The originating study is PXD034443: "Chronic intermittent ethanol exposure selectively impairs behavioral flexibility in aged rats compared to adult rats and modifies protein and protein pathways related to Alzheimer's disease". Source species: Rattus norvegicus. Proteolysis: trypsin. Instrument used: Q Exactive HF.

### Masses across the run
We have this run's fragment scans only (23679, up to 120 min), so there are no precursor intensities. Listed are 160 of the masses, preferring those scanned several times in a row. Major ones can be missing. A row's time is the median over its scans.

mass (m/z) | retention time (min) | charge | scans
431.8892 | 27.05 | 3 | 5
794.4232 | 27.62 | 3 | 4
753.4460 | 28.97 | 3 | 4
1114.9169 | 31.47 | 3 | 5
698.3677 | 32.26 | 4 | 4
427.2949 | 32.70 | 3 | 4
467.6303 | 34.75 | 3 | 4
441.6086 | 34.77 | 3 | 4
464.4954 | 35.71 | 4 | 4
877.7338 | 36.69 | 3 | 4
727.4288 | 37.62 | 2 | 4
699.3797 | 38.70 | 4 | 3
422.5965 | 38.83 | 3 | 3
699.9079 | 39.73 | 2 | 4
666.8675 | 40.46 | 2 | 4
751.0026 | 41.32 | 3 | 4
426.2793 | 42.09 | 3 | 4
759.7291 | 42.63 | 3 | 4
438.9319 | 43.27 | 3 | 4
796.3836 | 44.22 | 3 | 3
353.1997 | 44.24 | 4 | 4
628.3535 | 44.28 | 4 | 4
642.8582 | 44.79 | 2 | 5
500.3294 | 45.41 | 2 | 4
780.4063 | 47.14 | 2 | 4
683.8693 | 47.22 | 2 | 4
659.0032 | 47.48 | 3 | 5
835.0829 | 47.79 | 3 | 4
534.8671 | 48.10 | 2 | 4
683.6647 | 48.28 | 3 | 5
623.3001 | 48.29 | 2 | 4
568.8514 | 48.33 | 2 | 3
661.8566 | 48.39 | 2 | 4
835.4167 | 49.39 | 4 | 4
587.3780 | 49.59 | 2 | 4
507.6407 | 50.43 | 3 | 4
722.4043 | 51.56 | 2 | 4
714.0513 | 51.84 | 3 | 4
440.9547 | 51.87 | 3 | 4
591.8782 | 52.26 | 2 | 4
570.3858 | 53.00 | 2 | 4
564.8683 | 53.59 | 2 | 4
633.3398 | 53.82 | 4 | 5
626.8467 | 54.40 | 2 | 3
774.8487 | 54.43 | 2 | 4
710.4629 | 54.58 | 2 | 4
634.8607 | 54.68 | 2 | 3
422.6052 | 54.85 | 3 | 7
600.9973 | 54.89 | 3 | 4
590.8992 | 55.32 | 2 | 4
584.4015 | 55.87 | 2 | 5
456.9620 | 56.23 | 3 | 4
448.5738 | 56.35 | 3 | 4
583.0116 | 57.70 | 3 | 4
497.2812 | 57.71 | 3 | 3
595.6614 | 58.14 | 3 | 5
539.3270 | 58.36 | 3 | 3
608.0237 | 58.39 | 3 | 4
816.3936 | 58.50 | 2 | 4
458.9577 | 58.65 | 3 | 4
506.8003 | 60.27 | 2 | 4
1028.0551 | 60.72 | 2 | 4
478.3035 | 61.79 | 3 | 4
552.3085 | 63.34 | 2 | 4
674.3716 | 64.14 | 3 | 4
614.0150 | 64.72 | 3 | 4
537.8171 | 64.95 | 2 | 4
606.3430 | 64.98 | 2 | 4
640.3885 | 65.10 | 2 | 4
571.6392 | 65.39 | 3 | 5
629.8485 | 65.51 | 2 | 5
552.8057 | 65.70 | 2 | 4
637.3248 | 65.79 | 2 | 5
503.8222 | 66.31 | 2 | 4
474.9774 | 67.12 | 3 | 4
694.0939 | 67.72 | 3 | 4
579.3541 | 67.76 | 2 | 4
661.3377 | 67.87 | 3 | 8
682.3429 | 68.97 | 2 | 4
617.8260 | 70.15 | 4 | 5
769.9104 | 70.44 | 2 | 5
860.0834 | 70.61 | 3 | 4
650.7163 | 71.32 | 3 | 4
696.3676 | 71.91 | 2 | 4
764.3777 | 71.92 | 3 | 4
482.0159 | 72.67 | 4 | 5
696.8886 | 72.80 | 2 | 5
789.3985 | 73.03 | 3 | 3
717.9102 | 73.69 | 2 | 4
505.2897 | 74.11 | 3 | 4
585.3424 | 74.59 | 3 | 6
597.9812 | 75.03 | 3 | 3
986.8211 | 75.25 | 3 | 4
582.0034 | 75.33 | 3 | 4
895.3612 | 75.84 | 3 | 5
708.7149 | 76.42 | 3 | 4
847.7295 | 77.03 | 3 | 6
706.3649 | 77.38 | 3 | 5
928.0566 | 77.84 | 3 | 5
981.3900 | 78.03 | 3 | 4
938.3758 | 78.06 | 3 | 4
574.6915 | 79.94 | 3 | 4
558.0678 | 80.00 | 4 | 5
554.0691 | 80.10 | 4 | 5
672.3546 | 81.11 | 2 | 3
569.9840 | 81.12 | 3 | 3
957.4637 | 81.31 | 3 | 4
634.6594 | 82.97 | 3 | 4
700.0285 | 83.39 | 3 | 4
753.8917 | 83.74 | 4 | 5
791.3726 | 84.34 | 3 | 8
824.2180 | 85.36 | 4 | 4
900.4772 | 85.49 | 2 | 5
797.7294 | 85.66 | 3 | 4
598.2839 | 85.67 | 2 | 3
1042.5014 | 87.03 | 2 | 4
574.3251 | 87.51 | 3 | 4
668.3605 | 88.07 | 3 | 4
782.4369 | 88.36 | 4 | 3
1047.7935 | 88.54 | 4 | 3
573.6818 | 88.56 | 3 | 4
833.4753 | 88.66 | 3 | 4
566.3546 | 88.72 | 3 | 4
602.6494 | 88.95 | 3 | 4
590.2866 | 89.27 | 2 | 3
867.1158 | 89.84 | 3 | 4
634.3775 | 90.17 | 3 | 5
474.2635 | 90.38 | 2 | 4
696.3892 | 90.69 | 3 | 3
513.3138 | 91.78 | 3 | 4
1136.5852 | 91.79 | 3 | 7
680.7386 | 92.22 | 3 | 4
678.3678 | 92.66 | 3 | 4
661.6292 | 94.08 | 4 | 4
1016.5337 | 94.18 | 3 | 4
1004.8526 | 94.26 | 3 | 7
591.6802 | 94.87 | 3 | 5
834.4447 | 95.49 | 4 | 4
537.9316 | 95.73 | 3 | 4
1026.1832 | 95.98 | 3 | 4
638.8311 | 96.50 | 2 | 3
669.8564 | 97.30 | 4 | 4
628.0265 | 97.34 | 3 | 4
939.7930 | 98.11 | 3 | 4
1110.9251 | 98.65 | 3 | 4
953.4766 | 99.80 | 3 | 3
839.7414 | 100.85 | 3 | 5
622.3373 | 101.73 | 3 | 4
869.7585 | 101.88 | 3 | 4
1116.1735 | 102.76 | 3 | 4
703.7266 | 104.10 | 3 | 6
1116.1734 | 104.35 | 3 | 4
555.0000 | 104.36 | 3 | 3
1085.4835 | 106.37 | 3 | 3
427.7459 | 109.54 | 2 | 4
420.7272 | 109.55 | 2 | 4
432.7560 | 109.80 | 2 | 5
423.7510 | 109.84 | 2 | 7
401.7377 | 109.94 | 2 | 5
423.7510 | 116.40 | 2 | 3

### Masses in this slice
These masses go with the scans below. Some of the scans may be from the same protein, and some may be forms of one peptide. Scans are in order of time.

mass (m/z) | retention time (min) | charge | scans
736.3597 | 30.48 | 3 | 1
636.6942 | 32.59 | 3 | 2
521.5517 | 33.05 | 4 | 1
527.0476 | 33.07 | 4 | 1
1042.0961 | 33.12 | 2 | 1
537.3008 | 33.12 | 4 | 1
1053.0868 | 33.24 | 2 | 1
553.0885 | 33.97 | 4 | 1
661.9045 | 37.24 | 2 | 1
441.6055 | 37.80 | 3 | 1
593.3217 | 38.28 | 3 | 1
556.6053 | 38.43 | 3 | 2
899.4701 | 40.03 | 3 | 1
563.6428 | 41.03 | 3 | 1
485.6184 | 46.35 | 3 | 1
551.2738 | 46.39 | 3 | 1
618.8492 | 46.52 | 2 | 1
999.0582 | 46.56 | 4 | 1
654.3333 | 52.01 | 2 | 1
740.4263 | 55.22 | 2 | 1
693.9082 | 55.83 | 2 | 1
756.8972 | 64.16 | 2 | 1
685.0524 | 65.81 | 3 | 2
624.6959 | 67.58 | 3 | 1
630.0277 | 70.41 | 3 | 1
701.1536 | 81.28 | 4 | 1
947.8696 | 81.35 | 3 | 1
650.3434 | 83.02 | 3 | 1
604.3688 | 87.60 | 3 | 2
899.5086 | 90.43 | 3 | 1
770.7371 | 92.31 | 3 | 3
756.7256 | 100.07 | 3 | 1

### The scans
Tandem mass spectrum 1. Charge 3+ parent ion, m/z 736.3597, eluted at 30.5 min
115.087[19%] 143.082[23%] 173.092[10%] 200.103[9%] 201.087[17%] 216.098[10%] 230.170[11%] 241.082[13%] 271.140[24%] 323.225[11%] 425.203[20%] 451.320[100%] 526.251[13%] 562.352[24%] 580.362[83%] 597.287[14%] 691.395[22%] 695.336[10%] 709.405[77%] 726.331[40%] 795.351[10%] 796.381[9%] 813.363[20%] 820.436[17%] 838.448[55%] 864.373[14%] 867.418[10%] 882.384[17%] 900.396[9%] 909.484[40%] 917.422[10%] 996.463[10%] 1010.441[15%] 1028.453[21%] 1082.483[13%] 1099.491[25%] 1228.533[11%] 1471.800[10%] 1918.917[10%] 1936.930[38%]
Peaks accounted for: 451.32 -> y1 +K[TMTpro] | 580.36 -> y2 +E | 709.41 -> y3 +E | 838.45 -> y4 +E | 909.48 -> y5 +A | 1936.93 -> y15 | 143.08 -> b2 +AA | 271.14 -> b3 +Q | 695.34 -> b7 | 796.38 -> b8 +T | 867.42 -> b9 +A | 996.46 -> b10 +E | 562.35 -> y2-H2O | 691.40 -> y3-H2O | 820.44 -> y4-H2O | 1918.92 -> y15-H2O | 115.09 -> a2 | 173.09 -> internal TA | 200.10 -> internal AQ | 201.09 -> internal AE | 216.10 -> internal SQ | 425.20 -> internal PPTE | 526.25 -> internal PPTET | 597.29 -> internal PPTETA
Peptide matches: {"AAQPPTETAESSQAEEEK[TMTpro]": "99%"}
From: Neuromodulin (Gap43, P07936)

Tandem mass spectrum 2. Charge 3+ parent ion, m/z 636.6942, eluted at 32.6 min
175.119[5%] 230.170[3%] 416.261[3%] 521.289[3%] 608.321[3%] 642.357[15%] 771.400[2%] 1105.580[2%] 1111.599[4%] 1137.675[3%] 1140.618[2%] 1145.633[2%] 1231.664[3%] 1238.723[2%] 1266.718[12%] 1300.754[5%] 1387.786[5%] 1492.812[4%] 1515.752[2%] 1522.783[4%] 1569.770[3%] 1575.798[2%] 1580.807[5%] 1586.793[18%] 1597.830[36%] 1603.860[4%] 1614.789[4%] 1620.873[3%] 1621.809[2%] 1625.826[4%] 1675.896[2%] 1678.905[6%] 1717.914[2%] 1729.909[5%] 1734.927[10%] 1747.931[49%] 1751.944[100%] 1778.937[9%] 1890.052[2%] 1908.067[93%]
Peaks accounted for: 175.12 -> y1 +R | 416.26 -> y3 +QL | 642.36 -> y5 +PE | 771.40 -> y6 +E | 1300.75 -> y8 +PK[TMTpro] | 1387.79 -> y9 +S | 521.29 -> b2 +[TMTpro]-SE | 608.32 -> b3 +S | 1137.68 -> b5 +PK[TMTpro] | 1266.72 -> b6 +E | 1492.81 -> b8 +PE | 1620.87 -> b9 +Q | 1238.72 -> a6 | 1908.07 -> prec
Peptide matches: {"[TMTpro]-SESPK[TMTpro]EPEQLR": "99%"}
From: Heterogeneous nuclear ribonucleoprotein A1 (Hnrnpa1, P04256)

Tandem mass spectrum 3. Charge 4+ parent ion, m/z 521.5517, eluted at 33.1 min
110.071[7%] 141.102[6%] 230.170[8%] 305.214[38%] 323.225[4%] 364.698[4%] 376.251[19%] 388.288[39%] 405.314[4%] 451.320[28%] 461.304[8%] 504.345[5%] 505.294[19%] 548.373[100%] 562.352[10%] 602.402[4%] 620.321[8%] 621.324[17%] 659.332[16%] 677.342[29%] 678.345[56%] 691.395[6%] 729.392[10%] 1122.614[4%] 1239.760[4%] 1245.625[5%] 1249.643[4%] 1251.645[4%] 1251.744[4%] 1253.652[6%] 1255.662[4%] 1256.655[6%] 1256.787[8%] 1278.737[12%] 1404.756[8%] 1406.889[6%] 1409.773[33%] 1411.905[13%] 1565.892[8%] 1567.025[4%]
Peaks accounted for: 451.32 -> y1 +K[TMTpro] | 548.37 -> y2 +P | 376.25 -> b1 +[TMTpro]-A | 505.29 -> b2 +E | 620.32 -> b3 +D | 677.34 -> b4 +G | 659.33 -> b4-H2O | 691.40 -> internal K[TMTpro]EE | 305.21 -> whole tag
Peptide matches: {"[TMTpro]-AEDGPAK[TMTpro]EEPK[TMTpro]": "99%"}
From: Neuromodulin (Gap43, P07936)

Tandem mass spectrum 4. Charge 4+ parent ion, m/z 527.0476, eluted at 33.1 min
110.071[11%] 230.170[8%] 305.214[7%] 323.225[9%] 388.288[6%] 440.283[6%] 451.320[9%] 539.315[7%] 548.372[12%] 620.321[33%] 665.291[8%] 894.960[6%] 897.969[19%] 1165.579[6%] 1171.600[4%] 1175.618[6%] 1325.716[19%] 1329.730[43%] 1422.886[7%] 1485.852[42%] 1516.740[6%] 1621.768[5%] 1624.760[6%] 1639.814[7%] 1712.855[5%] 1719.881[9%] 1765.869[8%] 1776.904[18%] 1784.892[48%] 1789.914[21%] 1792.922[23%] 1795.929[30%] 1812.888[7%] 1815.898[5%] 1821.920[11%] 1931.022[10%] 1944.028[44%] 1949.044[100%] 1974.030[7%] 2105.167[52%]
Peaks accounted for: none made
Peptide matches: no confident match

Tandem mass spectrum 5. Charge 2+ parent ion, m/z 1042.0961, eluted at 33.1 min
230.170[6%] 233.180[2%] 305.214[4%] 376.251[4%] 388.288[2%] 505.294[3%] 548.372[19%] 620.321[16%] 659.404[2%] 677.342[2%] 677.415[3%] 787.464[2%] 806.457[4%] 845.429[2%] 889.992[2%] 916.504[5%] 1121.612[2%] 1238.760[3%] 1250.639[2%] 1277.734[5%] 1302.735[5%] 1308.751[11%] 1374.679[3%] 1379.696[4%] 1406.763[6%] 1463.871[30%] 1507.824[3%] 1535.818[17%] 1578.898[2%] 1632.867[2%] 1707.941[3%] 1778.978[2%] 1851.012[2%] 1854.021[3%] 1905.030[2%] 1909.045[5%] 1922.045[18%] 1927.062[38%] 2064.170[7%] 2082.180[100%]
Same neutral mass as scan 3, at another charge and at about the same time. Shared peaks include scan 3's b1, b2, b3, b4 and y2.
Peaks accounted for: 548.37 -> y2 +PK[TMTpro] | 677.42 -> y3 +E | 806.46 -> y4 +E | 1238.76 -> y5 +K[TMTpro] | 1463.87 -> y8 +GPA | 1578.90 -> y9 +D | 1707.94 -> y10 +E | 376.25 -> b1 +[TMTpro]-A | 505.29 -> b2 +E | 620.32 -> b3 +D | 677.34 -> b4 +G | 845.43 -> b6 +PA | 1277.73 -> b7 +K[TMTpro] | 1535.82 -> b9 +EE | 1632.87 -> b10 +P | 659.40 -> y3-H2O | 1507.82 -> a9 | 305.21 -> whole tag
Peptide matches: {"[TMTpro]-AEDGPAK[TMTpro]EEPK[TMTpro]": "99%"}
From: Neuromodulin (Gap43, P07936)

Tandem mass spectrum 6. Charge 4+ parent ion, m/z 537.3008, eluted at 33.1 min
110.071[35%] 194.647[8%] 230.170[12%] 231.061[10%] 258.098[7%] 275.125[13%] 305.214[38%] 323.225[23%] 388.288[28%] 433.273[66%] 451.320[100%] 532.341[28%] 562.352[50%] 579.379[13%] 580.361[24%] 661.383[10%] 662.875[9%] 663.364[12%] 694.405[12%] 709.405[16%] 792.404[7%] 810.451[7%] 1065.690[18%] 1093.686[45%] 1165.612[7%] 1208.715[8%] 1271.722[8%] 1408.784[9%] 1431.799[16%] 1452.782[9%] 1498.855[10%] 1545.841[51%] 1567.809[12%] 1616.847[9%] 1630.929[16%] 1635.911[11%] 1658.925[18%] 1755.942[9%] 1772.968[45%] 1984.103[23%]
Peaks accounted for: 451.32 -> y1 +K[TMTpro] | 579.38 -> y2 +Q | 694.41 -> y3 +D | 433.27 -> b1 +[TMTpro]-Q | 532.34 -> b2 +V | 661.38 -> b3 +E | 1093.69 -> b4 +K[TMTpro] | 1208.72 -> b5 +N[Deamidated] | 1452.78 -> b7 +DE | 1567.81 -> b8 +D | 562.35 -> y2-NH3 | 1065.69 -> a4 | 231.06 -> internal N[Deamidated]D | 663.36 -> internal K[TMTpro]N[Deamidated]D | 792.40 -> internal EK[TMTpro]N[Deamidated]D | 305.21 -> whole tag
Peptide matches: {"[TMTpro]-QVEK[TMTpro]N[Deamidated]DEDQK[TMTpro]": "95%"}
From: Neuromodulin (Gap43, P07936)

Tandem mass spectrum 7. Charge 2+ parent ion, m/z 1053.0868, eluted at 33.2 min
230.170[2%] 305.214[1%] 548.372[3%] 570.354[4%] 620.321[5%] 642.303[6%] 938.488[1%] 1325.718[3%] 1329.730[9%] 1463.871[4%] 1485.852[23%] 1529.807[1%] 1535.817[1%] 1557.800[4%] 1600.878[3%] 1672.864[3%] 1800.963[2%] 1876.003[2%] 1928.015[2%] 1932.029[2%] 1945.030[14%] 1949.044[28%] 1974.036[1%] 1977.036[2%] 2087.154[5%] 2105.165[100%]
Peaks accounted for: 548.37 -> y2 +PK[TMTpro] | 1485.85 -> y8 | 1600.88 -> y9 +D | 620.32 -> b3 +[TMTpro]-AED | 1557.80 -> b9 | 1529.81 -> a9 | 2105.17 -> prec | 305.21 -> whole tag
Peptide matches: {"[TMTpro]-AEDGPAK[TMTpro]EEPK[TMTpro] and a sodium ion in place of a proton (+21.982 Da), position not fixed by the fragments": "40%"}
From: Neuromodulin (Gap43, P07936), if the peptide is right

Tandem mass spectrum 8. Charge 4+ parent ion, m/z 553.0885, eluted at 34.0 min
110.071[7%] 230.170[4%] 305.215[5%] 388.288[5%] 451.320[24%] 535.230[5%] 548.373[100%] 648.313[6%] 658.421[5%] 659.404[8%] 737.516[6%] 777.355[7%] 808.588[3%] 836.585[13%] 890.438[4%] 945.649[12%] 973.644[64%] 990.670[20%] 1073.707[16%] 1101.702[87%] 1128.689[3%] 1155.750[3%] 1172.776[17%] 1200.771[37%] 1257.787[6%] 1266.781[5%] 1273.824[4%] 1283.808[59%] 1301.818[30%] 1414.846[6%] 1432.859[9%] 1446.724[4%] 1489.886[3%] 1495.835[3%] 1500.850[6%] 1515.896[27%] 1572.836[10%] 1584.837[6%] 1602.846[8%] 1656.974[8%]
Peaks accounted for: 451.32 -> y1 +K[TMTpro] | 548.37 -> y2 +P | 737.52 -> b1 +[TMTpro]-K[TMTpro] | 836.59 -> b2 +V | 973.64 -> b3 +H | 1101.70 -> b4 +Q | 1200.77 -> b5 +V | 1301.82 -> b6 +T | 1432.86 -> b7 +M | 658.42 -> y3-H2O | 659.40 -> y3-NH3 | 1283.81 -> b6-H2O | 1414.85 -> b7-H2O | 1515.90 -> b8-H2O | 808.59 -> a2 | 945.65 -> a3 | 1073.71 -> a4 | 1172.78 -> a5 | 1273.82 -> a6 | 110.07 -> immonium H | 305.22 -> whole tag
Peptide matches: {"[TMTpro]-K[TMTpro]VHQVTMTQPK[TMTpro]": "99%"}
From: Similar to CLIP-170-related protein (Predicted) (Clip3, A6J9W1)

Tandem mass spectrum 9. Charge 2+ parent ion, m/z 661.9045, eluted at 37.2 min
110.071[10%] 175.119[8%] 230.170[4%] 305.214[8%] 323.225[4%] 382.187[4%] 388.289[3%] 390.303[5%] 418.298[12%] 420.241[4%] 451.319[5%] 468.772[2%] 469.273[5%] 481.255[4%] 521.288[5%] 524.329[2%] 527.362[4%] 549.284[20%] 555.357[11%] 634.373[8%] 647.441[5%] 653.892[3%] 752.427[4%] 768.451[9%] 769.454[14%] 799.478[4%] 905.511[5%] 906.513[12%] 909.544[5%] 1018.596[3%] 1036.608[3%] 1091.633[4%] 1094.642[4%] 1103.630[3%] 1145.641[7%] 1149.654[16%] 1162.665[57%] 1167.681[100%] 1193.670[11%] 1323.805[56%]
Peaks accounted for: 175.12 -> y1 +R | 524.33 -> y4 +HVI | 768.45 -> y6 +PF | 905.51 -> y7 +H | 418.30 -> b1 +[TMTpro]-L | 555.36 -> b2 +H | 799.48 -> b4 +PF | 468.77 -> b5²⁺ +H | 390.30 -> a1 | 527.36 -> a2 | 110.07 -> immonium H | 305.21 -> whole tag
Peptide matches: {"[TMTpro]-LHPFHVIR": "99%"}
From: Large ribosomal subunit protein uL16 (Rpl10, Q6PDV7)

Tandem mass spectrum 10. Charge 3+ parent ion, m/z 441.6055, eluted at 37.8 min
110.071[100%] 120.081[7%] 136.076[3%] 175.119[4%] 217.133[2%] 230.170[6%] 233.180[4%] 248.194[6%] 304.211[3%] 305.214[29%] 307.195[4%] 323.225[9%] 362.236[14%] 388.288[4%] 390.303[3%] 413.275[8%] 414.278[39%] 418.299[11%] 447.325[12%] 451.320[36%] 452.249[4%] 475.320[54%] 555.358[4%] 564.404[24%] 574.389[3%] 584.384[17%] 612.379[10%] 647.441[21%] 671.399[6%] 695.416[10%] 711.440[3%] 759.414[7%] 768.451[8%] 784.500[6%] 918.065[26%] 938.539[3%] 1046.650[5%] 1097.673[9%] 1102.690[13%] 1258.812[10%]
Same neutral mass as scan 9, at another charge. Recurring here: that scan's b1, b2, y1 and y6.
Peaks accounted for: 175.12 -> y1 +R | 671.40 -> y5 | 768.45 -> y6 +P | 418.30 -> b1 +[TMTpro]-L | 555.36 -> b2 +H | 390.30 -> a1 | 110.07 -> immonium H | 120.08 -> immonium F | 305.21 -> whole tag
Peptide matches: {"[TMTpro]-LHPFHVIR": "95%"}
From: Large ribosomal subunit protein uL16 (Rpl10, Q6PDV7)

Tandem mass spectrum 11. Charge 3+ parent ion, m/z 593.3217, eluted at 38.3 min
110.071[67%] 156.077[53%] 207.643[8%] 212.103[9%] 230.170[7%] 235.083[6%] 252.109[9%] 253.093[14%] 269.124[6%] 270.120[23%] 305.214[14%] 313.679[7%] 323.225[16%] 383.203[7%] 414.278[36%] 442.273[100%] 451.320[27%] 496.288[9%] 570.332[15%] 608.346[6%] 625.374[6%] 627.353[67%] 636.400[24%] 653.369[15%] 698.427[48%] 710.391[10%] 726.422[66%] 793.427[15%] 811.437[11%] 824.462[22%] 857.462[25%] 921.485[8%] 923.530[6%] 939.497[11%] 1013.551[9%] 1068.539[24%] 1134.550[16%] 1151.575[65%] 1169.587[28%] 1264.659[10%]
Peaks accounted for: 156.08 -> y1 +H | 270.12 -> y2 +N | 383.20 -> y3 +L | 496.29 -> y4 +L | 442.27 -> b1 +[TMTpro]-H | 653.37 -> b3 +PN | 710.39 -> b4 +G | 811.44 -> b5 +T | 939.50 -> b6 +Q | 1068.54 -> b7 +E | 1169.59 -> b8 +T | 252.11 -> y2-H2O | 253.09 -> y2-NH3 | 793.43 -> b5-H2O | 921.49 -> b6-H2O | 1151.58 -> b8-H2O | 1264.66 -> b9-H2O | 414.28 -> a1 | 625.37 -> a3 | 212.10 -> internal PN | 269.12 -> internal PNG | 110.07 -> immonium H | 305.21 -> whole tag
Peptide matches: {"[TMTpro]-HPNGTQETILLNH": "99%"}
From: Aconitate hydratase, mitochondrial (Aco2, Q9ER34)

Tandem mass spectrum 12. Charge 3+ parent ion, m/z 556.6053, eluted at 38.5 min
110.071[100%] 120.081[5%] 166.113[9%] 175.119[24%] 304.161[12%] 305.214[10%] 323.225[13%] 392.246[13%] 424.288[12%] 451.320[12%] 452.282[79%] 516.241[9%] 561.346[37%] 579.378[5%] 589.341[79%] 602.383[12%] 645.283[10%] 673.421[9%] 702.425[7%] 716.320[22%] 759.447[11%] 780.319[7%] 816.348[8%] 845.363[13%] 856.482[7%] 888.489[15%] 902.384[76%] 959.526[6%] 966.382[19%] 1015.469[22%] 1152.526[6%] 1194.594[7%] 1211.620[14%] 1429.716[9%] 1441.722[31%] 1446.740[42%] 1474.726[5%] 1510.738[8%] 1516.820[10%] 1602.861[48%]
Peaks accounted for: 175.12 -> y1 +R | 304.16 -> y2 +E | 780.32 -> y6 | 966.38 -> y8 +GE | 452.28 -> b1 +[TMTpro]-F | 589.34 -> b2 +H | 702.43 -> b3 +L | 759.45 -> b4 +G | 888.49 -> b5 +E | 959.53 -> b6 +A | 516.24 -> y4-CH4SO | 645.28 -> y5-CH4SO | 716.32 -> y6-CH4SO | 845.36 -> y7-CH4SO | 902.38 -> y8-CH4SO | 1015.47 -> y9-CH4SO | 1152.53 -> y10-CH4SO | 424.29 -> a1 | 561.35 -> a2 | 110.07 -> immonium H | 120.08 -> immonium F | 305.21 -> whole tag
Peptide matches: {"[TMTpro]-FHLGEAEM[Oxidation]EER": "99%"}
From: LanC-like protein 2 (Lancl2, F7EU69)

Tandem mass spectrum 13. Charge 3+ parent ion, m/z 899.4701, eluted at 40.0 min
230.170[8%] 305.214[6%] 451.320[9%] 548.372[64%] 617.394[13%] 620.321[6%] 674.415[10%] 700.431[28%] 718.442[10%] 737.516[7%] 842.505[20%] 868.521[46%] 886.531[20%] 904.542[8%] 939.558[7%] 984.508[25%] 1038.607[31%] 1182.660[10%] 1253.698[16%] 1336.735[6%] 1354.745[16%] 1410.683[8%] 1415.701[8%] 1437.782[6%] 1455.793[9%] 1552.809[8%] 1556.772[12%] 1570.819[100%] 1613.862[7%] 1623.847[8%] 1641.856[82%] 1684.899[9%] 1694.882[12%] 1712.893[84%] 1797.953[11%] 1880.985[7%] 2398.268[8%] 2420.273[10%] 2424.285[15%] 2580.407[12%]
Peaks accounted for: 451.32 -> y1 +K[TMTpro] | 548.37 -> y2 +P | 984.51 -> y6 | 737.52 -> b1 +[TMTpro]-K[TMTpro] | 1038.61 -> b4 +EGD | 1182.66 -> b6 +GS | 1253.70 -> b7 +A | 1354.75 -> b8 +T | 1455.79 -> b9 +T | 1570.82 -> b10 +D | 1641.86 -> b11 +A | 1712.89 -> b12 +A | 1880.99 -> b14 +PA | 617.39 -> y3-H3PO4 | 718.44 -> y4-H3PO4 | 886.53 -> y6-H3PO4 | 1336.74 -> b8-H2O | 1437.78 -> b9-H2O | 1552.81 -> b10-H2O | 1623.85 -> b11-H2O | 1694.88 -> b12-H2O | 1613.86 -> a11 | 1684.90 -> a12 | 305.21 -> whole tag
Peptide matches: {"[TMTpro]-K[TMTpro]EGDGSATTDAAPATS[Phospho]PK[TMTpro]": "99%"}
From: Neuromodulin (Gap43, P07936)

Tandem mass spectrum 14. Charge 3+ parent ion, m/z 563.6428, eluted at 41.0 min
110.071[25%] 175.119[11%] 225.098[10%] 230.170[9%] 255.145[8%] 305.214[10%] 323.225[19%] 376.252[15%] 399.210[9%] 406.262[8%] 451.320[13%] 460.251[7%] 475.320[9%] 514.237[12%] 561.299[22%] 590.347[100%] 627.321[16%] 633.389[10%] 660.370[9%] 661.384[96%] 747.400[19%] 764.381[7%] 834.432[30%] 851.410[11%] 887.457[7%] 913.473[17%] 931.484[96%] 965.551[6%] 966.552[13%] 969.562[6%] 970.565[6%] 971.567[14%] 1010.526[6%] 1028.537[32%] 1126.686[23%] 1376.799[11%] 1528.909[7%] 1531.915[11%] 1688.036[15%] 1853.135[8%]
Peaks accounted for: 175.12 -> y1 +R | 460.25 -> y4 +STP | 561.30 -> y5 +T | 660.37 -> y6 +V | 747.40 -> y7 +S | 834.43 -> y8 +S | 931.48 -> y9 +P | 1028.54 -> y10 +P | 376.25 -> b1 +[TMTpro]-A | 475.32 -> b2 +V | 590.35 -> b3 +D | 661.38 -> b4 +A | 255.15 -> y2-NH3 | 913.47 -> y9-H2O | 1010.53 -> y10-H2O | 633.39 -> a4 | 305.21 -> whole tag
Peptide matches: {"[TMTpro]-AVDAPPSSVTSTPR": "99%"}
From: Similar to CLIP-170-related protein (Predicted) (Clip3, A6J9W1)

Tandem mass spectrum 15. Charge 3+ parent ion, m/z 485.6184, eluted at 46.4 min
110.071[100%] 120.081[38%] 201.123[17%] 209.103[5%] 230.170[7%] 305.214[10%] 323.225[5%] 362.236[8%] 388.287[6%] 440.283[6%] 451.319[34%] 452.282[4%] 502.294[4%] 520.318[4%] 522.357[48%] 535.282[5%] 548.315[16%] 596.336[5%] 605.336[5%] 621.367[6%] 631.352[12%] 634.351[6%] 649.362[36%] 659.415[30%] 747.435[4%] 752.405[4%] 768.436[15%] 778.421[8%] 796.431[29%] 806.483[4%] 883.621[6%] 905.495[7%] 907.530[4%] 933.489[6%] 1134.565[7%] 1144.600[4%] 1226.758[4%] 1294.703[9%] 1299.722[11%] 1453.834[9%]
Peaks accounted for: 451.32 -> y1 +K[TMTpro] | 522.36 -> y2 +A | 659.42 -> y3 +H | 806.48 -> y4 +F | 907.53 -> y5 +T | 362.24 -> b1 +[TMTpro]-G | 548.32 -> b2 +W | 649.36 -> b3 +T | 796.43 -> b4 +F | 933.49 -> b5 +H | 631.35 -> b3-H2O | 778.42 -> b4-H2O | 520.32 -> a2 | 621.37 -> a3 | 768.44 -> a4 | 905.50 -> a5 | 209.10 -> internal HA | 110.07 -> immonium H | 120.08 -> immonium F | 305.21 -> whole tag
Peptide matches: {"[TMTpro]-GWTFHAK[TMTpro]": "99%"}
From: CDP-diacylglycerol--glycerol-3-phosphate 3-phosphatidyltransferase (Pgs1, A6HL41)

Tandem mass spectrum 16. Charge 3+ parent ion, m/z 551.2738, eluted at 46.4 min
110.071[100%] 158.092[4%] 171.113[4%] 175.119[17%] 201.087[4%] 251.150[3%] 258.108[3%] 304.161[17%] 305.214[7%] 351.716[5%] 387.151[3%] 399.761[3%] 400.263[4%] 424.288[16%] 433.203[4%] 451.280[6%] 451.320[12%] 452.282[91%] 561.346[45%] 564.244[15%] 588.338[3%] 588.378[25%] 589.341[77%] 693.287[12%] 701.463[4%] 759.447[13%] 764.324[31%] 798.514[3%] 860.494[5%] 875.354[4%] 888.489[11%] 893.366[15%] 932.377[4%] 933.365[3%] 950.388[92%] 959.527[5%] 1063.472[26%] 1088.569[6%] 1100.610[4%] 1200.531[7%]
Relative to scan 12, the neutral mass is about 15.99 Da lighter. Shared peaks include scan 12's b1, b2, b4, b5, b6, y1 and y2. Moved by the same mass: that scan's y6 to 764.32, y8 to 950.39.
Peaks accounted for: 175.12 -> y1 +R | 304.16 -> y2 +E | 433.20 -> y3 +E | 564.24 -> y4 +M | 693.29 -> y5 +E | 764.32 -> y6 +A | 893.37 -> y7 +E | 950.39 -> y8 +G | 1063.47 -> y9 +L | 1200.53 -> y10 +H | 452.28 -> b1 +[TMTpro]-F | 589.34 -> b2 +H | 351.72 -> b3²⁺ +L | 759.45 -> b4 +G | 888.49 -> b5 +E | 959.53 -> b6 +A | 1088.57 -> b7 +E | 158.09 -> y1-NH3 | 875.35 -> y7-H2O | 932.38 -> y8-H2O | 933.37 -> y8-NH3 | 424.29 -> a1 | 561.35 -> a2 | 860.49 -> a5 | 171.11 -> internal LG | 201.09 -> internal EA | 251.15 -> internal HL | 258.11 -> internal GEA | 387.15 -> internal GEAE | 110.07 -> immonium H | 305.21 -> whole tag
Peptide matches: {"[TMTpro]-FHLGEAEMEER": "99%"}
From: LanC-like protein 2 (Lancl2, F7EU69)

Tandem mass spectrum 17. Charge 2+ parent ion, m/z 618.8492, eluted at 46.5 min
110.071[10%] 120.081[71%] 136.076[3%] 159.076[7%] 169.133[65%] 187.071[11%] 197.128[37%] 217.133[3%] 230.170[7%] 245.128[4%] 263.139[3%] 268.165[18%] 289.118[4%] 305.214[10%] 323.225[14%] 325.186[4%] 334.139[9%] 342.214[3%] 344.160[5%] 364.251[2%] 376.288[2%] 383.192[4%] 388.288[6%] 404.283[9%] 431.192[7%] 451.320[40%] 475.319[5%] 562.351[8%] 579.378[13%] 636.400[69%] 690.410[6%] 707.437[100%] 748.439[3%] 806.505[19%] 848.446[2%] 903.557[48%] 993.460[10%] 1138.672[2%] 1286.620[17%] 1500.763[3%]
Peaks accounted for: 451.32 -> y1 +K[TMTpro] | 579.38 -> y2 +Q | 636.40 -> y3 +G | 707.44 -> y4 +A | 806.51 -> y5 +V | 903.56 -> y6 +P | 187.07 -> b2 +DA | 334.14 -> b3 +F | 431.19 -> b4 +P | 562.35 -> y2-NH3 | 690.41 -> y4-NH3 | 159.08 -> a2 | 169.13 -> internal PV-CO | 197.13 -> internal PV | 217.13 -> internal FP-CO | 245.13 -> internal FP | 268.17 -> internal PVA | 325.19 -> internal PVAG | 120.08 -> immonium F | 305.21 -> whole tag
Peptide matches: {"DAFPVAGQK[TMTpro]": "99%"}
From: UV excision repair protein RAD23 homolog B (Rad23b, Q4KMA2)

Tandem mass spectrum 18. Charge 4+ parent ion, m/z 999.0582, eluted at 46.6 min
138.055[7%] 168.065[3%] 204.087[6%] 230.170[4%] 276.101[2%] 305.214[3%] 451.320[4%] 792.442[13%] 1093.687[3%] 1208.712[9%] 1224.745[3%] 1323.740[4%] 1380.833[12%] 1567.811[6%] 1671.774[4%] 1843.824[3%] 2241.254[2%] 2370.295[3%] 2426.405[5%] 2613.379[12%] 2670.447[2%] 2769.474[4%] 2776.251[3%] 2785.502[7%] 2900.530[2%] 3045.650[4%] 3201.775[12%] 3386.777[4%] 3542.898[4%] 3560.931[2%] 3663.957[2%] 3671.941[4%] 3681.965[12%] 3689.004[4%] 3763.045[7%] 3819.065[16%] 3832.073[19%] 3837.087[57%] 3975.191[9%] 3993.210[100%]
Relative to scan 6, this peptide measures about 1847.03 Da heavier. The peaks in common include that scan's b4, b5, b8 and y1. Shifted by that mass: that scan's y2 to 2426.41 (y13 here).
Peaks accounted for: 451.32 -> y1 +K[TMTpro] | 792.44 -> y4 +PED | 1224.75 -> y5 +K[TMTpro] | 1380.83 -> y7 +GV | 2426.41 -> y13 | 2785.50 -> y16 +DED | 2900.53 -> y17 +N[Deamidated] | 3560.93 -> y20 +VEK[TMTpro] | 1093.69 -> b4 | 1208.71 -> b5 +N[Deamidated] | 1323.74 -> b6 +D | 1567.81 -> b8 +ED | 2241.25 -> b11 +QK[TMTpro]I | 2370.30 -> b12 +E | 2613.38 -> b14 +QD | 2769.47 -> b16 +GV | 3201.78 -> b17 +K[TMTpro] | 3542.90 -> b20 +PED | 3993.21 -> prec | 305.21 -> whole tag
Peptide matches: {"[TMTpro]-QVEK[TMTpro]N[Deamidated]DEDQK[TMTpro]IEQDGVK[TMTpro]PEDK[TMTpro]": "99%"}
From: Neuromodulin (Gap43, P07936)

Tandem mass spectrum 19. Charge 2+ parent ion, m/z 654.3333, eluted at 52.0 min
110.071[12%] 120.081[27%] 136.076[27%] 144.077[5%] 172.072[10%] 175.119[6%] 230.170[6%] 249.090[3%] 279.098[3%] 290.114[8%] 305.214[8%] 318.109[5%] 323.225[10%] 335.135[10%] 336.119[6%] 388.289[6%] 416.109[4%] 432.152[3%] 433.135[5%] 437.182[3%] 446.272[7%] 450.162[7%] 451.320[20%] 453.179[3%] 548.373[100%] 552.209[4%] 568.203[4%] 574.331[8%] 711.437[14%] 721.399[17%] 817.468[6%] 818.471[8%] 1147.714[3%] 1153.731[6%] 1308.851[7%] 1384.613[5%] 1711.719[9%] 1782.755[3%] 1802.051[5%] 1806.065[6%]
Peaks accounted for: 451.32 -> y1 +K[TMTpro] | 548.37 -> y2 +P | 711.44 -> y3 +Y | 172.07 -> b2 +NG | 335.14 -> b3 +Y | 450.16 -> b4 +D | 318.11 -> b3-NH3 | 432.15 -> b4-H2O | 433.14 -> b4-NH3 | 144.08 -> a2 | 279.10 -> internal YD | 336.12 -> internal GYD | 120.08 -> immonium F | 136.08 -> immonium Y | 305.21 -> whole tag
Peptide matches: {"NGYDFYPK[TMTpro]": "99%"}
From: Tripeptidyl-peptidase 2 (Tpp2, Q64560)

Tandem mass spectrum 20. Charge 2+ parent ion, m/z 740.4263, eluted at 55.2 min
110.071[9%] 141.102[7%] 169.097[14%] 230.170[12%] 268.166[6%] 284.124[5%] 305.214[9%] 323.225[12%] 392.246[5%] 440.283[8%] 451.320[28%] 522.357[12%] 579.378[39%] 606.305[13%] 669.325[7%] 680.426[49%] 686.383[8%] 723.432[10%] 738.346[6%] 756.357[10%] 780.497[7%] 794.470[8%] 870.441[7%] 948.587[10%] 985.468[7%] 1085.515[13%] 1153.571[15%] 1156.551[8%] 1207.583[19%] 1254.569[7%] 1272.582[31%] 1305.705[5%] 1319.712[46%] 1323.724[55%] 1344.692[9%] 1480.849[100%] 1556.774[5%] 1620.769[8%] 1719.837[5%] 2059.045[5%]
Peaks accounted for: 451.32 -> y1 +K[TMTpro] | 579.38 -> y2 +Q | 723.43 -> y4 +GS | 794.47 -> y5 +A | 392.25 -> b1 +[TMTpro]-S | 686.38 -> b3 +FF | 305.21 -> whole tag
Peptide matches: {"[TMTpro]-SFFAGSQK[TMTpro]": "99%"}
From: Glucosidase, alpha; neutral C (Ganc, D4A7G5)

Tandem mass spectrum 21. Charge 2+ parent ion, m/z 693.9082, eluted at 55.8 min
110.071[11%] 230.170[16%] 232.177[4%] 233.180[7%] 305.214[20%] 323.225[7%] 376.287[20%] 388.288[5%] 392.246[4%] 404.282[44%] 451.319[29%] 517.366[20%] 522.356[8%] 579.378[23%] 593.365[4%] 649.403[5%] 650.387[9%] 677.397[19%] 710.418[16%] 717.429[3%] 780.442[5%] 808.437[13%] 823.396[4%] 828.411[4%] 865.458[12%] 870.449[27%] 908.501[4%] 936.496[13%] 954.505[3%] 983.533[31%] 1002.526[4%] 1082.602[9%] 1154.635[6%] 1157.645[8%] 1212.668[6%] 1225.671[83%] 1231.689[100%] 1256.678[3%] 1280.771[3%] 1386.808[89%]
Peaks accounted for: 451.32 -> y1 +K[TMTpro] | 522.36 -> y2 +A | 579.38 -> y3 +G | 710.42 -> y4 +M | 870.45 -> y5 +C[Carbamidomethyl] | 983.53 -> y6 +I | 404.28 -> b1 +[TMTpro]-V | 517.37 -> b2 +I | 677.40 -> b3 +C[Carbamidomethyl] | 808.44 -> b4 +M | 865.46 -> b5 +G | 936.50 -> b6 +A | 376.29 -> a1 | 649.40 -> a3 | 780.44 -> a4 | 908.50 -> a6 | 1386.81 -> prec | 305.21 -> whole tag
Peptide matches: {"[TMTpro]-VIC[Carbamidomethyl]MGAK[TMTpro]": "99%"}
From: gamma-glutamylcyclotransferase (Ggct, D3ZPV8)

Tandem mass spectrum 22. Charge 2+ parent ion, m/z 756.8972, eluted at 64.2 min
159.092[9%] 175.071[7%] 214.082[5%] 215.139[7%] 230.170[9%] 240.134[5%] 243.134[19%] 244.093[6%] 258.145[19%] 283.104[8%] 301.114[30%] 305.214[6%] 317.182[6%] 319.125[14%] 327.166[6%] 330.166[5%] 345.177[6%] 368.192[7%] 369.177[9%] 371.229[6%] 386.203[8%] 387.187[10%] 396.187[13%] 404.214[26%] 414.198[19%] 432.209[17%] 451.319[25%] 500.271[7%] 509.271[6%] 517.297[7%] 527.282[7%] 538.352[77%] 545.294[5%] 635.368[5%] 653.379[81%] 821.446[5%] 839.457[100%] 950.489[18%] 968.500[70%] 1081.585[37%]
Peaks accounted for: 451.32 -> y1 +K[TMTpro] | 538.35 -> y2 +S | 653.38 -> y3 +D | 839.46 -> y4 +W | 968.50 -> y5 +E | 1081.59 -> y6 +L | 175.07 -> b2 +SS | 319.13 -> b4 +SG | 432.21 -> b5 +L | 545.29 -> b6 +L | 635.37 -> y3-H2O | 821.45 -> y4-H2O | 950.49 -> y5-H2O | 244.09 -> b3-H2O | 301.11 -> b4-H2O | 414.20 -> b5-H2O | 527.28 -> b6-H2O | 404.21 -> a5 | 517.30 -> a6 | 215.14 -> internal LE-CO | 240.13 -> internal SGL-H2O | 243.13 -> internal LE | 258.15 -> internal SGL | 345.18 -> internal SSGL | 371.23 -> internal SGLL | 159.09 -> immonium W | 305.21 -> whole tag
Peptide matches: {"SSSGLLEWDSK[TMTpro]": "99%"}
From: Heterogeneous nuclear ribonucleoprotein L (Hnrnpl, F1LQ48)

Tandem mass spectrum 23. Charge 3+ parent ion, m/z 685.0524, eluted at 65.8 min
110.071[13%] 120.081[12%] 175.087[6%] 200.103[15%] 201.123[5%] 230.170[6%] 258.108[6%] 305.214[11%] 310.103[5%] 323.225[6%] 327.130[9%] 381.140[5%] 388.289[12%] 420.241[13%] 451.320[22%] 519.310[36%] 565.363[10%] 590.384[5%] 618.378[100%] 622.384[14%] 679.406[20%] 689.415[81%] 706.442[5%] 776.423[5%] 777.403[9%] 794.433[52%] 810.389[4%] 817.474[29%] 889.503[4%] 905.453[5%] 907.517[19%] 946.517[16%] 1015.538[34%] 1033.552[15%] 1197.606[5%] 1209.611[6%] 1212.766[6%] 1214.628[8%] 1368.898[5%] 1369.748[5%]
Peaks accounted for: 451.32 -> y1 +K[TMTpro] | 565.36 -> y2 +N | 622.38 -> y3 +G | 679.41 -> y4 +G | 794.43 -> y5 +D | 907.52 -> y6 +L | 420.24 -> b1 +[TMTpro]-D | 519.31 -> b2 +V | 618.38 -> b3 +V | 689.42 -> b4 +A | 817.47 -> b5 +Q | 946.52 -> b6 +E | 1033.55 -> b7 +S | 776.42 -> y5-H2O | 777.40 -> y5-NH3 | 889.50 -> y6-H2O | 1015.54 -> b7-H2O | 590.38 -> a3 | 200.10 -> internal AQ | 201.12 -> internal SL | 258.11 -> internal QE | 305.21 -> whole tag
Peptide matches: {"[TMTpro]-DVVAQESLLDGGNK[TMTpro]": "99%"}
From: Agrin (Agrn, F1LPF2)

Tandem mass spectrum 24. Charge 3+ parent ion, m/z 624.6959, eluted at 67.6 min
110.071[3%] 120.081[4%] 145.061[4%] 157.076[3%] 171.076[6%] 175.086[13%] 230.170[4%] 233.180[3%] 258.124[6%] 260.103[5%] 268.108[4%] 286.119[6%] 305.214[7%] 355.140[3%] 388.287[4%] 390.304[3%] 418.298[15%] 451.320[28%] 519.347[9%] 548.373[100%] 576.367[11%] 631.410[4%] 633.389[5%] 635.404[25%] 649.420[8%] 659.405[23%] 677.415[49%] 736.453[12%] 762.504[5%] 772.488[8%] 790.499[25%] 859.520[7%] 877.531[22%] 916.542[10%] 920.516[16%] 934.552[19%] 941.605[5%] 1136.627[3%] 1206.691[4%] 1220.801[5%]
Peaks accounted for: 451.32 -> y1 +K[TMTpro] | 548.37 -> y2 +P | 635.40 -> y3 +S | 736.45 -> y4 +T | 418.30 -> b1 +[TMTpro]-L | 519.35 -> b2 +T | 576.37 -> b3 +G | 677.42 -> b4 +T | 790.50 -> b5 +L | 877.53 -> b6 +S | 934.55 -> b7 +G | 1136.63 -> b8 +W[Oxidation] | 920.52 -> y5-H2O | 659.41 -> b4-H2O | 772.49 -> b5-H2O | 859.52 -> b6-H2O | 916.54 -> b7-H2O | 390.30 -> a1 | 649.42 -> a4 | 762.50 -> a5 | 145.06 -> internal SG | 260.10 -> internal GW[Oxidation] | 305.21 -> whole tag
Peptide matches: {"[TMTpro]-LTGTLSGW[Oxidation]TSPK[TMTpro]": "90%"}
From: Aconitate hydratase, mitochondrial (Aco2, Q9ER34)

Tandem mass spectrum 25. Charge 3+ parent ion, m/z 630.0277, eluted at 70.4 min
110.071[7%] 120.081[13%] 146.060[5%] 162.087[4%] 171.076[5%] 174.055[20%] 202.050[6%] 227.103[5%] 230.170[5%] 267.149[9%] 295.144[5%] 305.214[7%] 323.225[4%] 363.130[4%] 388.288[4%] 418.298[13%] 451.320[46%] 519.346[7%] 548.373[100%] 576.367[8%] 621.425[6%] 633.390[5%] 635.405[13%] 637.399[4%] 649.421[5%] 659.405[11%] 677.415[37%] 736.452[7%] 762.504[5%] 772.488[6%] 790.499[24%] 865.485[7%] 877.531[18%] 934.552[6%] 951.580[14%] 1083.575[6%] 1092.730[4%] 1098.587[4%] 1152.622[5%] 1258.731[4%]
Relative to scan 24, this peptide measures about 16.00 Da heavier. The peaks in common include that scan's b4, b5, b6, b7, y1, y2, y3 and y4. Moved by the same mass: that scan's b8 to 1152.62.
Peaks accounted for: 451.32 -> y1 +K[TMTpro] | 548.37 -> y2 +P | 635.41 -> y3 +S | 736.45 -> y4 +T | 418.30 -> b1 +[TMTpro]-L | 519.35 -> b2 +T | 576.37 -> b3 +G | 677.42 -> b4 +T | 790.50 -> b5 +L | 877.53 -> b6 +S | 934.55 -> b7 +G | 1152.62 -> b8 +W[Dioxidation] | 659.41 -> b4-H2O | 772.49 -> b5-H2O | 649.42 -> a4 | 762.50 -> a5 | 363.13 -> internal SGW[Dioxidation] | 305.21 -> whole tag
Peptide matches: {"[TMTpro]-LTGTLSGW[Dioxidation]TSPK[TMTpro]": "90%"}
From: Aconitate hydratase, mitochondrial (Aco2, Q9ER34)

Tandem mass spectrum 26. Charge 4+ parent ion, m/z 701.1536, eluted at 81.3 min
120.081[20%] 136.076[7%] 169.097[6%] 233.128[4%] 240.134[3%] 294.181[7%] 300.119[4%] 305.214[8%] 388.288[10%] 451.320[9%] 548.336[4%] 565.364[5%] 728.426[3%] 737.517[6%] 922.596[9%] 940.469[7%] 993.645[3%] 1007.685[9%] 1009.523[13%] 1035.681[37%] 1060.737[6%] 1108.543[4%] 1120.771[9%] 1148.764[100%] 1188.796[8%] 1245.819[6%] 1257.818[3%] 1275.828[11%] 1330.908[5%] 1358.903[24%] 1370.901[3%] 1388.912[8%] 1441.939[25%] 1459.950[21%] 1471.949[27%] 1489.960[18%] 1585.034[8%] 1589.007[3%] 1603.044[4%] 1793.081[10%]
Peaks accounted for: 451.32 -> y1 +K[TMTpro] | 565.36 -> y2 +N | 728.43 -> y3 +Y | 1009.52 -> y6 +PS[Dehydrated]D | 737.52 -> b1 +[TMTpro]-K[TMTpro] | 922.60 -> b3 +QG | 1035.68 -> b4 +L | 1148.76 -> b5 +L | 1245.82 -> b6 +P | 1358.90 -> b7 +L | 1459.95 -> b8 +T | 1793.08 -> b11 +FAD | 548.34 -> y2-NH3 | 1441.94 -> b8-H2O | 1589.01 -> b9-H2O | 1007.69 -> a4 | 1120.77 -> a5 | 1330.91 -> a7 | 120.08 -> immonium F | 136.08 -> immonium Y | 305.21 -> whole tag
Peptide matches: {"[TMTpro]-K[TMTpro]QGLLPLTFADPS[Dehydrated]DYNK[TMTpro]": "55%", "[TMTpro]-K[TMTpro]QGLLPLTFADPSD[Dehydrated]YNK[TMTpro]": "35%"}
From: Aconitate hydratase, mitochondrial (Aco2, Q9ER34)

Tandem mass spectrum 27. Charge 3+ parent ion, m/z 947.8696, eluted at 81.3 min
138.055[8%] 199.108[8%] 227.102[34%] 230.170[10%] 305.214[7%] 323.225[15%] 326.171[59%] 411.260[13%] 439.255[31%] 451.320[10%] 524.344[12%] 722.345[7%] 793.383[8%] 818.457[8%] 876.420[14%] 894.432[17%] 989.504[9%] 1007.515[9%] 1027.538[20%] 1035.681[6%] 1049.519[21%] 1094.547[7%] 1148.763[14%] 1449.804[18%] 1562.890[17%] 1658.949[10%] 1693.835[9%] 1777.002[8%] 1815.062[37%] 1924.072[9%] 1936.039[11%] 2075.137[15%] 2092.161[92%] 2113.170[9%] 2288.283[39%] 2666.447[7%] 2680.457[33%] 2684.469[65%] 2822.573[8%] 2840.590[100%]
Peaks accounted for: 451.32 -> y1 +K[TMTpro] | 1027.54 -> y6 | 1693.84 -> y12 | 1035.68 -> b4 | 1148.76 -> b5 +L | 1815.06 -> b11 | 305.21 -> whole tag
Peptide matches: {"[TMTpro]-K[TMTpro]QGLLPLTFADPSDYNK[TMTpro] plus a sodium ion in place of a proton (+21.982 Da), site not determined": "40%"}
From: Aconitate hydratase, mitochondrial (Aco2, Q9ER34), if the peptide is right

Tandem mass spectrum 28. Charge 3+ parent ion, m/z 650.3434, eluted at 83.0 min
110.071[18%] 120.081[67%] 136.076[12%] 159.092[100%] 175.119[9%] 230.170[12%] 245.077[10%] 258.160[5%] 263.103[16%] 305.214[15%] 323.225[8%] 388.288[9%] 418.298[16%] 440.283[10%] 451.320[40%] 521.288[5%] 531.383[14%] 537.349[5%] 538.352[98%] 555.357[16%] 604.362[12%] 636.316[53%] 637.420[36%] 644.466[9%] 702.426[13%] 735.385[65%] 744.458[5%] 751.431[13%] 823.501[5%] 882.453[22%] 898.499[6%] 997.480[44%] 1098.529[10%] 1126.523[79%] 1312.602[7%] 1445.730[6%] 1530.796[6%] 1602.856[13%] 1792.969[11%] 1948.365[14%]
Peaks accounted for: 451.32 -> y1 +K[TMTpro] | 538.35 -> y2 +S | 637.42 -> y3 +V | 823.50 -> y4 +W | 521.29 -> b2 +[TMTpro]-SE | 636.32 -> b3 +D | 735.39 -> b4 +V | 882.45 -> b5 +F | 997.48 -> b6 +D | 1126.52 -> b7 +E | 1312.60 -> b8 +W | 1098.53 -> a7 | 245.08 -> internal ED | 263.10 -> internal FD | 120.08 -> immonium F | 159.09 -> immonium W | 305.21 -> whole tag
Peptide matches: {"[TMTpro]-SEDVFDEWVSK[TMTpro]": "99%"}
From: Oxysterol-binding protein (Osbpl3, D3ZHZ3)

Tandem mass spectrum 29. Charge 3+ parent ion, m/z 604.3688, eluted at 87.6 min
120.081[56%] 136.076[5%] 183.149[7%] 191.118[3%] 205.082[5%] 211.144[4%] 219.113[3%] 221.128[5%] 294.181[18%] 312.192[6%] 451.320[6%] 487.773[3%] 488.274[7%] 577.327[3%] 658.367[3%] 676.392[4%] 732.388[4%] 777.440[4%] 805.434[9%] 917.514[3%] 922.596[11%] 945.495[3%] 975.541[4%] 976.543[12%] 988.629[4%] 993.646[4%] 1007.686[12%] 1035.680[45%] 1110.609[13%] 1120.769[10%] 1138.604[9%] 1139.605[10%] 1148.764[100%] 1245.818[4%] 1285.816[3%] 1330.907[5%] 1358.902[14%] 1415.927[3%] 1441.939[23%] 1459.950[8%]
Peaks accounted for: 205.08 -> y2 +AD | 922.60 -> b3 +[TMTpro]-K[TMTpro]QG | 1035.68 -> b4 +L | 1148.76 -> b5 +L | 1245.82 -> b6 +P | 1358.90 -> b7 +L | 1459.95 -> b8 +T | 1441.94 -> b8-H2O | 1007.69 -> a4 | 1120.77 -> a5 | 1330.91 -> a7 | 183.15 -> internal LP-CO | 191.12 -> internal FA-CO | 211.14 -> internal LP | 219.11 -> internal FA | 294.18 -> internal PLT-H2O | 312.19 -> internal PLT | 120.08 -> immonium F
Peptide matches: {"[TMTpro]-K[TMTpro]QGLLPLTFAD": "99%"}
From: Aconitate hydratase, mitochondrial (Aco2, Q9ER34)

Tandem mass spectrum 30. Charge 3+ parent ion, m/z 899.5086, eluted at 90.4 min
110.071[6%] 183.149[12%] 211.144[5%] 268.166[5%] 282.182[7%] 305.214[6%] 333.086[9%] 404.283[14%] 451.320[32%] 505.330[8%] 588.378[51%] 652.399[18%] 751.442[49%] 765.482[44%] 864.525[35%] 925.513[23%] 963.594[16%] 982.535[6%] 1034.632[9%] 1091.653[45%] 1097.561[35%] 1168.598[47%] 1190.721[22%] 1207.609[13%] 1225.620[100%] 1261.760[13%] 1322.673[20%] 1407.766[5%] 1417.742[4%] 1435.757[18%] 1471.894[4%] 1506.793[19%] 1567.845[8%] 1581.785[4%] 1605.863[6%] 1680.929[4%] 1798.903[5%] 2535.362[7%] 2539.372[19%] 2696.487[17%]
Peaks accounted for: 451.32 -> y1 +K[TMTpro] | 588.38 -> y2 +H | 751.44 -> y3 +Y | 864.53 -> y4 +I | 963.59 -> y5 +V | 1034.63 -> y6 +A | 1091.65 -> y7 +G | 1190.72 -> y8 +V | 1261.76 -> y9 +A | 1471.89 -> y11 +PL | 404.28 -> b1 +[TMTpro]-V | 505.33 -> b2 +T | 652.40 -> b3 +F | 765.48 -> b4 +L | 925.51 -> b5 +C[Carbamidomethyl] | 982.54 -> b6 +G | 1097.56 -> b7 +D | 1168.60 -> b8 +A | 1225.62 -> b9 +G | 1322.67 -> b10 +P | 1435.76 -> b11 +L | 1506.79 -> b12 +A | 1605.86 -> b13 +V | 1207.61 -> b9-H2O | 1417.74 -> b11-H2O | 1407.77 -> a11 | 183.15 -> internal PL-CO | 211.14 -> internal PL | 268.17 -> internal GPL | 282.18 -> internal PLA | 333.09 -> internal C[Carbamidomethyl]GD | 110.07 -> immonium H | 305.21 -> whole tag
Peptide matches: {"[TMTpro]-VTFLC[Carbamidomethyl]GDAGPLAVGAVIYHK[TMTpro]": "99%"}
From: LanC-like protein 2 (Lancl2, F7EU69)

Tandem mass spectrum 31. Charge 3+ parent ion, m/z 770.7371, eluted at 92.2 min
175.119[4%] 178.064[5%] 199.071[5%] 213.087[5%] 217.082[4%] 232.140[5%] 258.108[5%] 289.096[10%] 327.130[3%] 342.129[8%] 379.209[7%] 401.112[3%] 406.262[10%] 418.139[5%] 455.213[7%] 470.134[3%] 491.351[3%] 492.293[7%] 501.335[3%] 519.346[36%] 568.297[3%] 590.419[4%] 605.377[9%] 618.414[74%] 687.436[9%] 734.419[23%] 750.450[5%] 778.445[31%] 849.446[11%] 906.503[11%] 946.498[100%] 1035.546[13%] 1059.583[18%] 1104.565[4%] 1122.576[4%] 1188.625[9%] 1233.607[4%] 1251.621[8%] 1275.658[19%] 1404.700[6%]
Peaks accounted for: 175.12 -> y1 +R | 232.14 -> y2 +G | 379.21 -> y3 +F | 492.29 -> y4 +L | 605.38 -> y5 +L | 734.42 -> y6 +E | 849.45 -> y7 +D | 946.50 -> y8 +P | 1059.58 -> y9 +L | 1188.63 -> y10 +E | 1275.66 -> y11 +S | 1404.70 -> y12 +E | 406.26 -> b1 +[TMTpro]-T | 519.35 -> b2 +I | 618.41 -> b3 +V | 778.45 -> b4 +C[Carbamidomethyl] | 906.50 -> b5 +Q | 1035.55 -> b6 +E | 1122.58 -> b7 +S | 1251.62 -> b8 +E | 501.34 -> b2-H2O | 1104.57 -> b7-H2O | 1233.61 -> b8-H2O | 491.35 -> a2 | 590.42 -> a3 | 750.45 -> a4 | 199.07 -> internal ES-H2O | 213.09 -> internal PD | 217.08 -> internal ES | 258.11 -> internal QE | 289.10 -> internal C[Carbamidomethyl]Q | 342.13 -> internal PDE | 418.14 -> internal C[Carbamidomethyl]QE | 455.21 -> internal ELPD | 568.30 -> internal PDELL
Peptide matches: {"[TMTpro]-TIVC[Carbamidomethyl]QESELPDELLFGR": "99%"}
From: LanC-like protein 2 (Lancl2, F7EU69)

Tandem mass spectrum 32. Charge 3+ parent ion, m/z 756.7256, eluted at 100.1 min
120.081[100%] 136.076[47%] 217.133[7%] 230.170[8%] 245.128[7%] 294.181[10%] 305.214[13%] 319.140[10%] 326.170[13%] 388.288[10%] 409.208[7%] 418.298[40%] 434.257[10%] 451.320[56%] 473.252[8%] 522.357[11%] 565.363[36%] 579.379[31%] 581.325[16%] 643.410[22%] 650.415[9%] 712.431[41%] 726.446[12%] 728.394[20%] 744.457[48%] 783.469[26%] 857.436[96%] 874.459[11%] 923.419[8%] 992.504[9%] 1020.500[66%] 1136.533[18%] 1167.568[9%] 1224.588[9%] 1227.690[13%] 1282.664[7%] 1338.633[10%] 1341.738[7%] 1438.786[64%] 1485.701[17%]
Peaks accounted for: 451.32 -> y1 +K[TMTpro] | 565.36 -> y2 +N | 712.43 -> y3 +F | 783.47 -> y4 +A | 434.26 -> b1 +[TMTpro]-E | 581.33 -> b2 +F | 728.39 -> b3 +F | 857.44 -> b4 +E | 1020.50 -> b5 +Y | 1167.57 -> b6 +F | 1224.59 -> b7 +G | 1338.63 -> b8 +N | 1485.70 -> b9 +F | 992.50 -> a5 | 319.14 -> internal FGN | 120.08 -> immonium F | 136.08 -> immonium Y | 305.21 -> whole tag
Peptide matches: {"[TMTpro]-EFFEYFGNFAFNK[TMTpro]": "99%"}
From: Mitochondrial poly(A) polymerase (Mtpap, D3ZPN5)

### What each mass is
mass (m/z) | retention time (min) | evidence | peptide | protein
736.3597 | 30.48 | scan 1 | AAQPPTETAESSQAEEEK[TMTpro] | Gap43
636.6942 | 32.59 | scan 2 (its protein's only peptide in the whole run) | [TMTpro]-SESPK[TMTpro]EPEQLR | Hnrnpa1 (rests on one peptide)
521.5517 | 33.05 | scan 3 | [TMTpro]-AEDGPAK[TMTpro]EEPK[TMTpro] | Gap43
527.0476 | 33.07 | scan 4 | no label | -
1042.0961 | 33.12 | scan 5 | [TMTpro]-AEDGPAK[TMTpro]EEPK[TMTpro] | Gap43
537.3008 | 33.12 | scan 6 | [TMTpro]-QVEK[TMTpro]N[Deamidated]DEDQK[TMTpro] | Gap43
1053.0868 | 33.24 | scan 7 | [TMTpro]-AEDGPAK[TMTpro]EEPK[TMTpro] with a sodium ion in place of a proton (+21.982 Da); the site is not settled (only a guess) | Gap43, if the peptide is right
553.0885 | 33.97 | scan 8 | [TMTpro]-K[TMTpro]VHQVTMTQPK[TMTpro] | Clip3
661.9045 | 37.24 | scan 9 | [TMTpro]-LHPFHVIR | Rpl10
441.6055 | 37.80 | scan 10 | [TMTpro]-LHPFHVIR | Rpl10
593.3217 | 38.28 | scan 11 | [TMTpro]-HPNGTQETILLNH | Aco2
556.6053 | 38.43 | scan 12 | [TMTpro]-FHLGEAEM[Oxidation]EER | Lancl2
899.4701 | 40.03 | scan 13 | [TMTpro]-K[TMTpro]EGDGSATTDAAPATS[Phospho]PK[TMTpro] | Gap43
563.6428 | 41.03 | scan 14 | [TMTpro]-AVDAPPSSVTSTPR | Clip3
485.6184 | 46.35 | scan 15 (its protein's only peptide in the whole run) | [TMTpro]-GWTFHAK[TMTpro] | Pgs1 (rests on one peptide)
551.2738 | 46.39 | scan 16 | [TMTpro]-FHLGEAEMEER | Lancl2
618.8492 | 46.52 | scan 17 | DAFPVAGQK[TMTpro] | Rad23b
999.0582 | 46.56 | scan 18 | [TMTpro]-QVEK[TMTpro]N[Deamidated]DEDQK[TMTpro]IEQDGVK[TMTpro]PEDK[TMTpro] | Gap43
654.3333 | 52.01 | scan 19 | NGYDFYPK[TMTpro] | Tpp2
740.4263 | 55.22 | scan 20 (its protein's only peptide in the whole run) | [TMTpro]-SFFAGSQK[TMTpro] | Ganc (rests on one peptide)
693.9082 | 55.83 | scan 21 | [TMTpro]-VIC[Carbamidomethyl]MGAK[TMTpro] | Ggct
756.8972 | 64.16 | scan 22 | SSSGLLEWDSK[TMTpro] | Hnrnpl
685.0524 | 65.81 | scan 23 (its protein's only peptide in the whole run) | [TMTpro]-DVVAQESLLDGGNK[TMTpro] | Agrn (rests on one peptide)
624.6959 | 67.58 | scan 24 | [TMTpro]-LTGTLSGW[Oxidation]TSPK[TMTpro] | Aco2
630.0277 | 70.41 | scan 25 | [TMTpro]-LTGTLSGW[Dioxidation]TSPK[TMTpro] | Aco2
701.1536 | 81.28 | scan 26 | [TMTpro]-K[TMTpro]QGLLPLTFADPS[Dehydrated]DYNK[TMTpro] (site uncertain) | Aco2
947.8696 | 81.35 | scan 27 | [TMTpro]-K[TMTpro]QGLLPLTFADPSDYNK[TMTpro] with a sodium ion in place of a proton (+21.982 Da) (unlocalised) (only a guess) | Aco2, if the peptide is right
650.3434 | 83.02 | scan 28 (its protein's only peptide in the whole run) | [TMTpro]-SEDVFDEWVSK[TMTpro] | Osbpl3 (rests on one peptide)
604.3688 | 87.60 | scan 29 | [TMTpro]-K[TMTpro]QGLLPLTFAD | Aco2
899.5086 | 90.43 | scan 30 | [TMTpro]-VTFLC[Carbamidomethyl]GDAGPLAVGAVIYHK[TMTpro] | Lancl2
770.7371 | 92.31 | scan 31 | [TMTpro]-TIVC[Carbamidomethyl]QESELPDELLFGR | Lancl2
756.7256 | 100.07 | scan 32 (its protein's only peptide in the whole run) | [TMTpro]-EFFEYFGNFAFNK[TMTpro] | Mtpap (rests on one peptide)

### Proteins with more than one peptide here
- Scans 1, 3, 5, 6, 13 and 18: 5 peptides of Neuromodulin (Gap43, P07936). These scans cover residues 10-30, 81-98, 147-157 and 181-198 of its 226 residues. Scan 7 may belong here too.
- Scans 8 and 14: 2 peptides of Similar to CLIP-170-related protein (Predicted) (Clip3, A6J9W1). These scans cover residues 363-376 and 500-510 of its 547 residues.
- Scans 11, 24, 25, 26 and 29: 4 peptides of Aconitate hydratase, mitochondrial (Aco2, Q9ER34). These scans cover residues 234-245, 701-717 and 744-756 of its 780 residues. Scan 27 may belong here too.
- Scans 12, 16, 30 and 31: 3 peptides of LanC-like protein 2 (Lancl2, F7EU69). These scans cover residues 11-21, 165-184 and 204-220 of its 470 residues.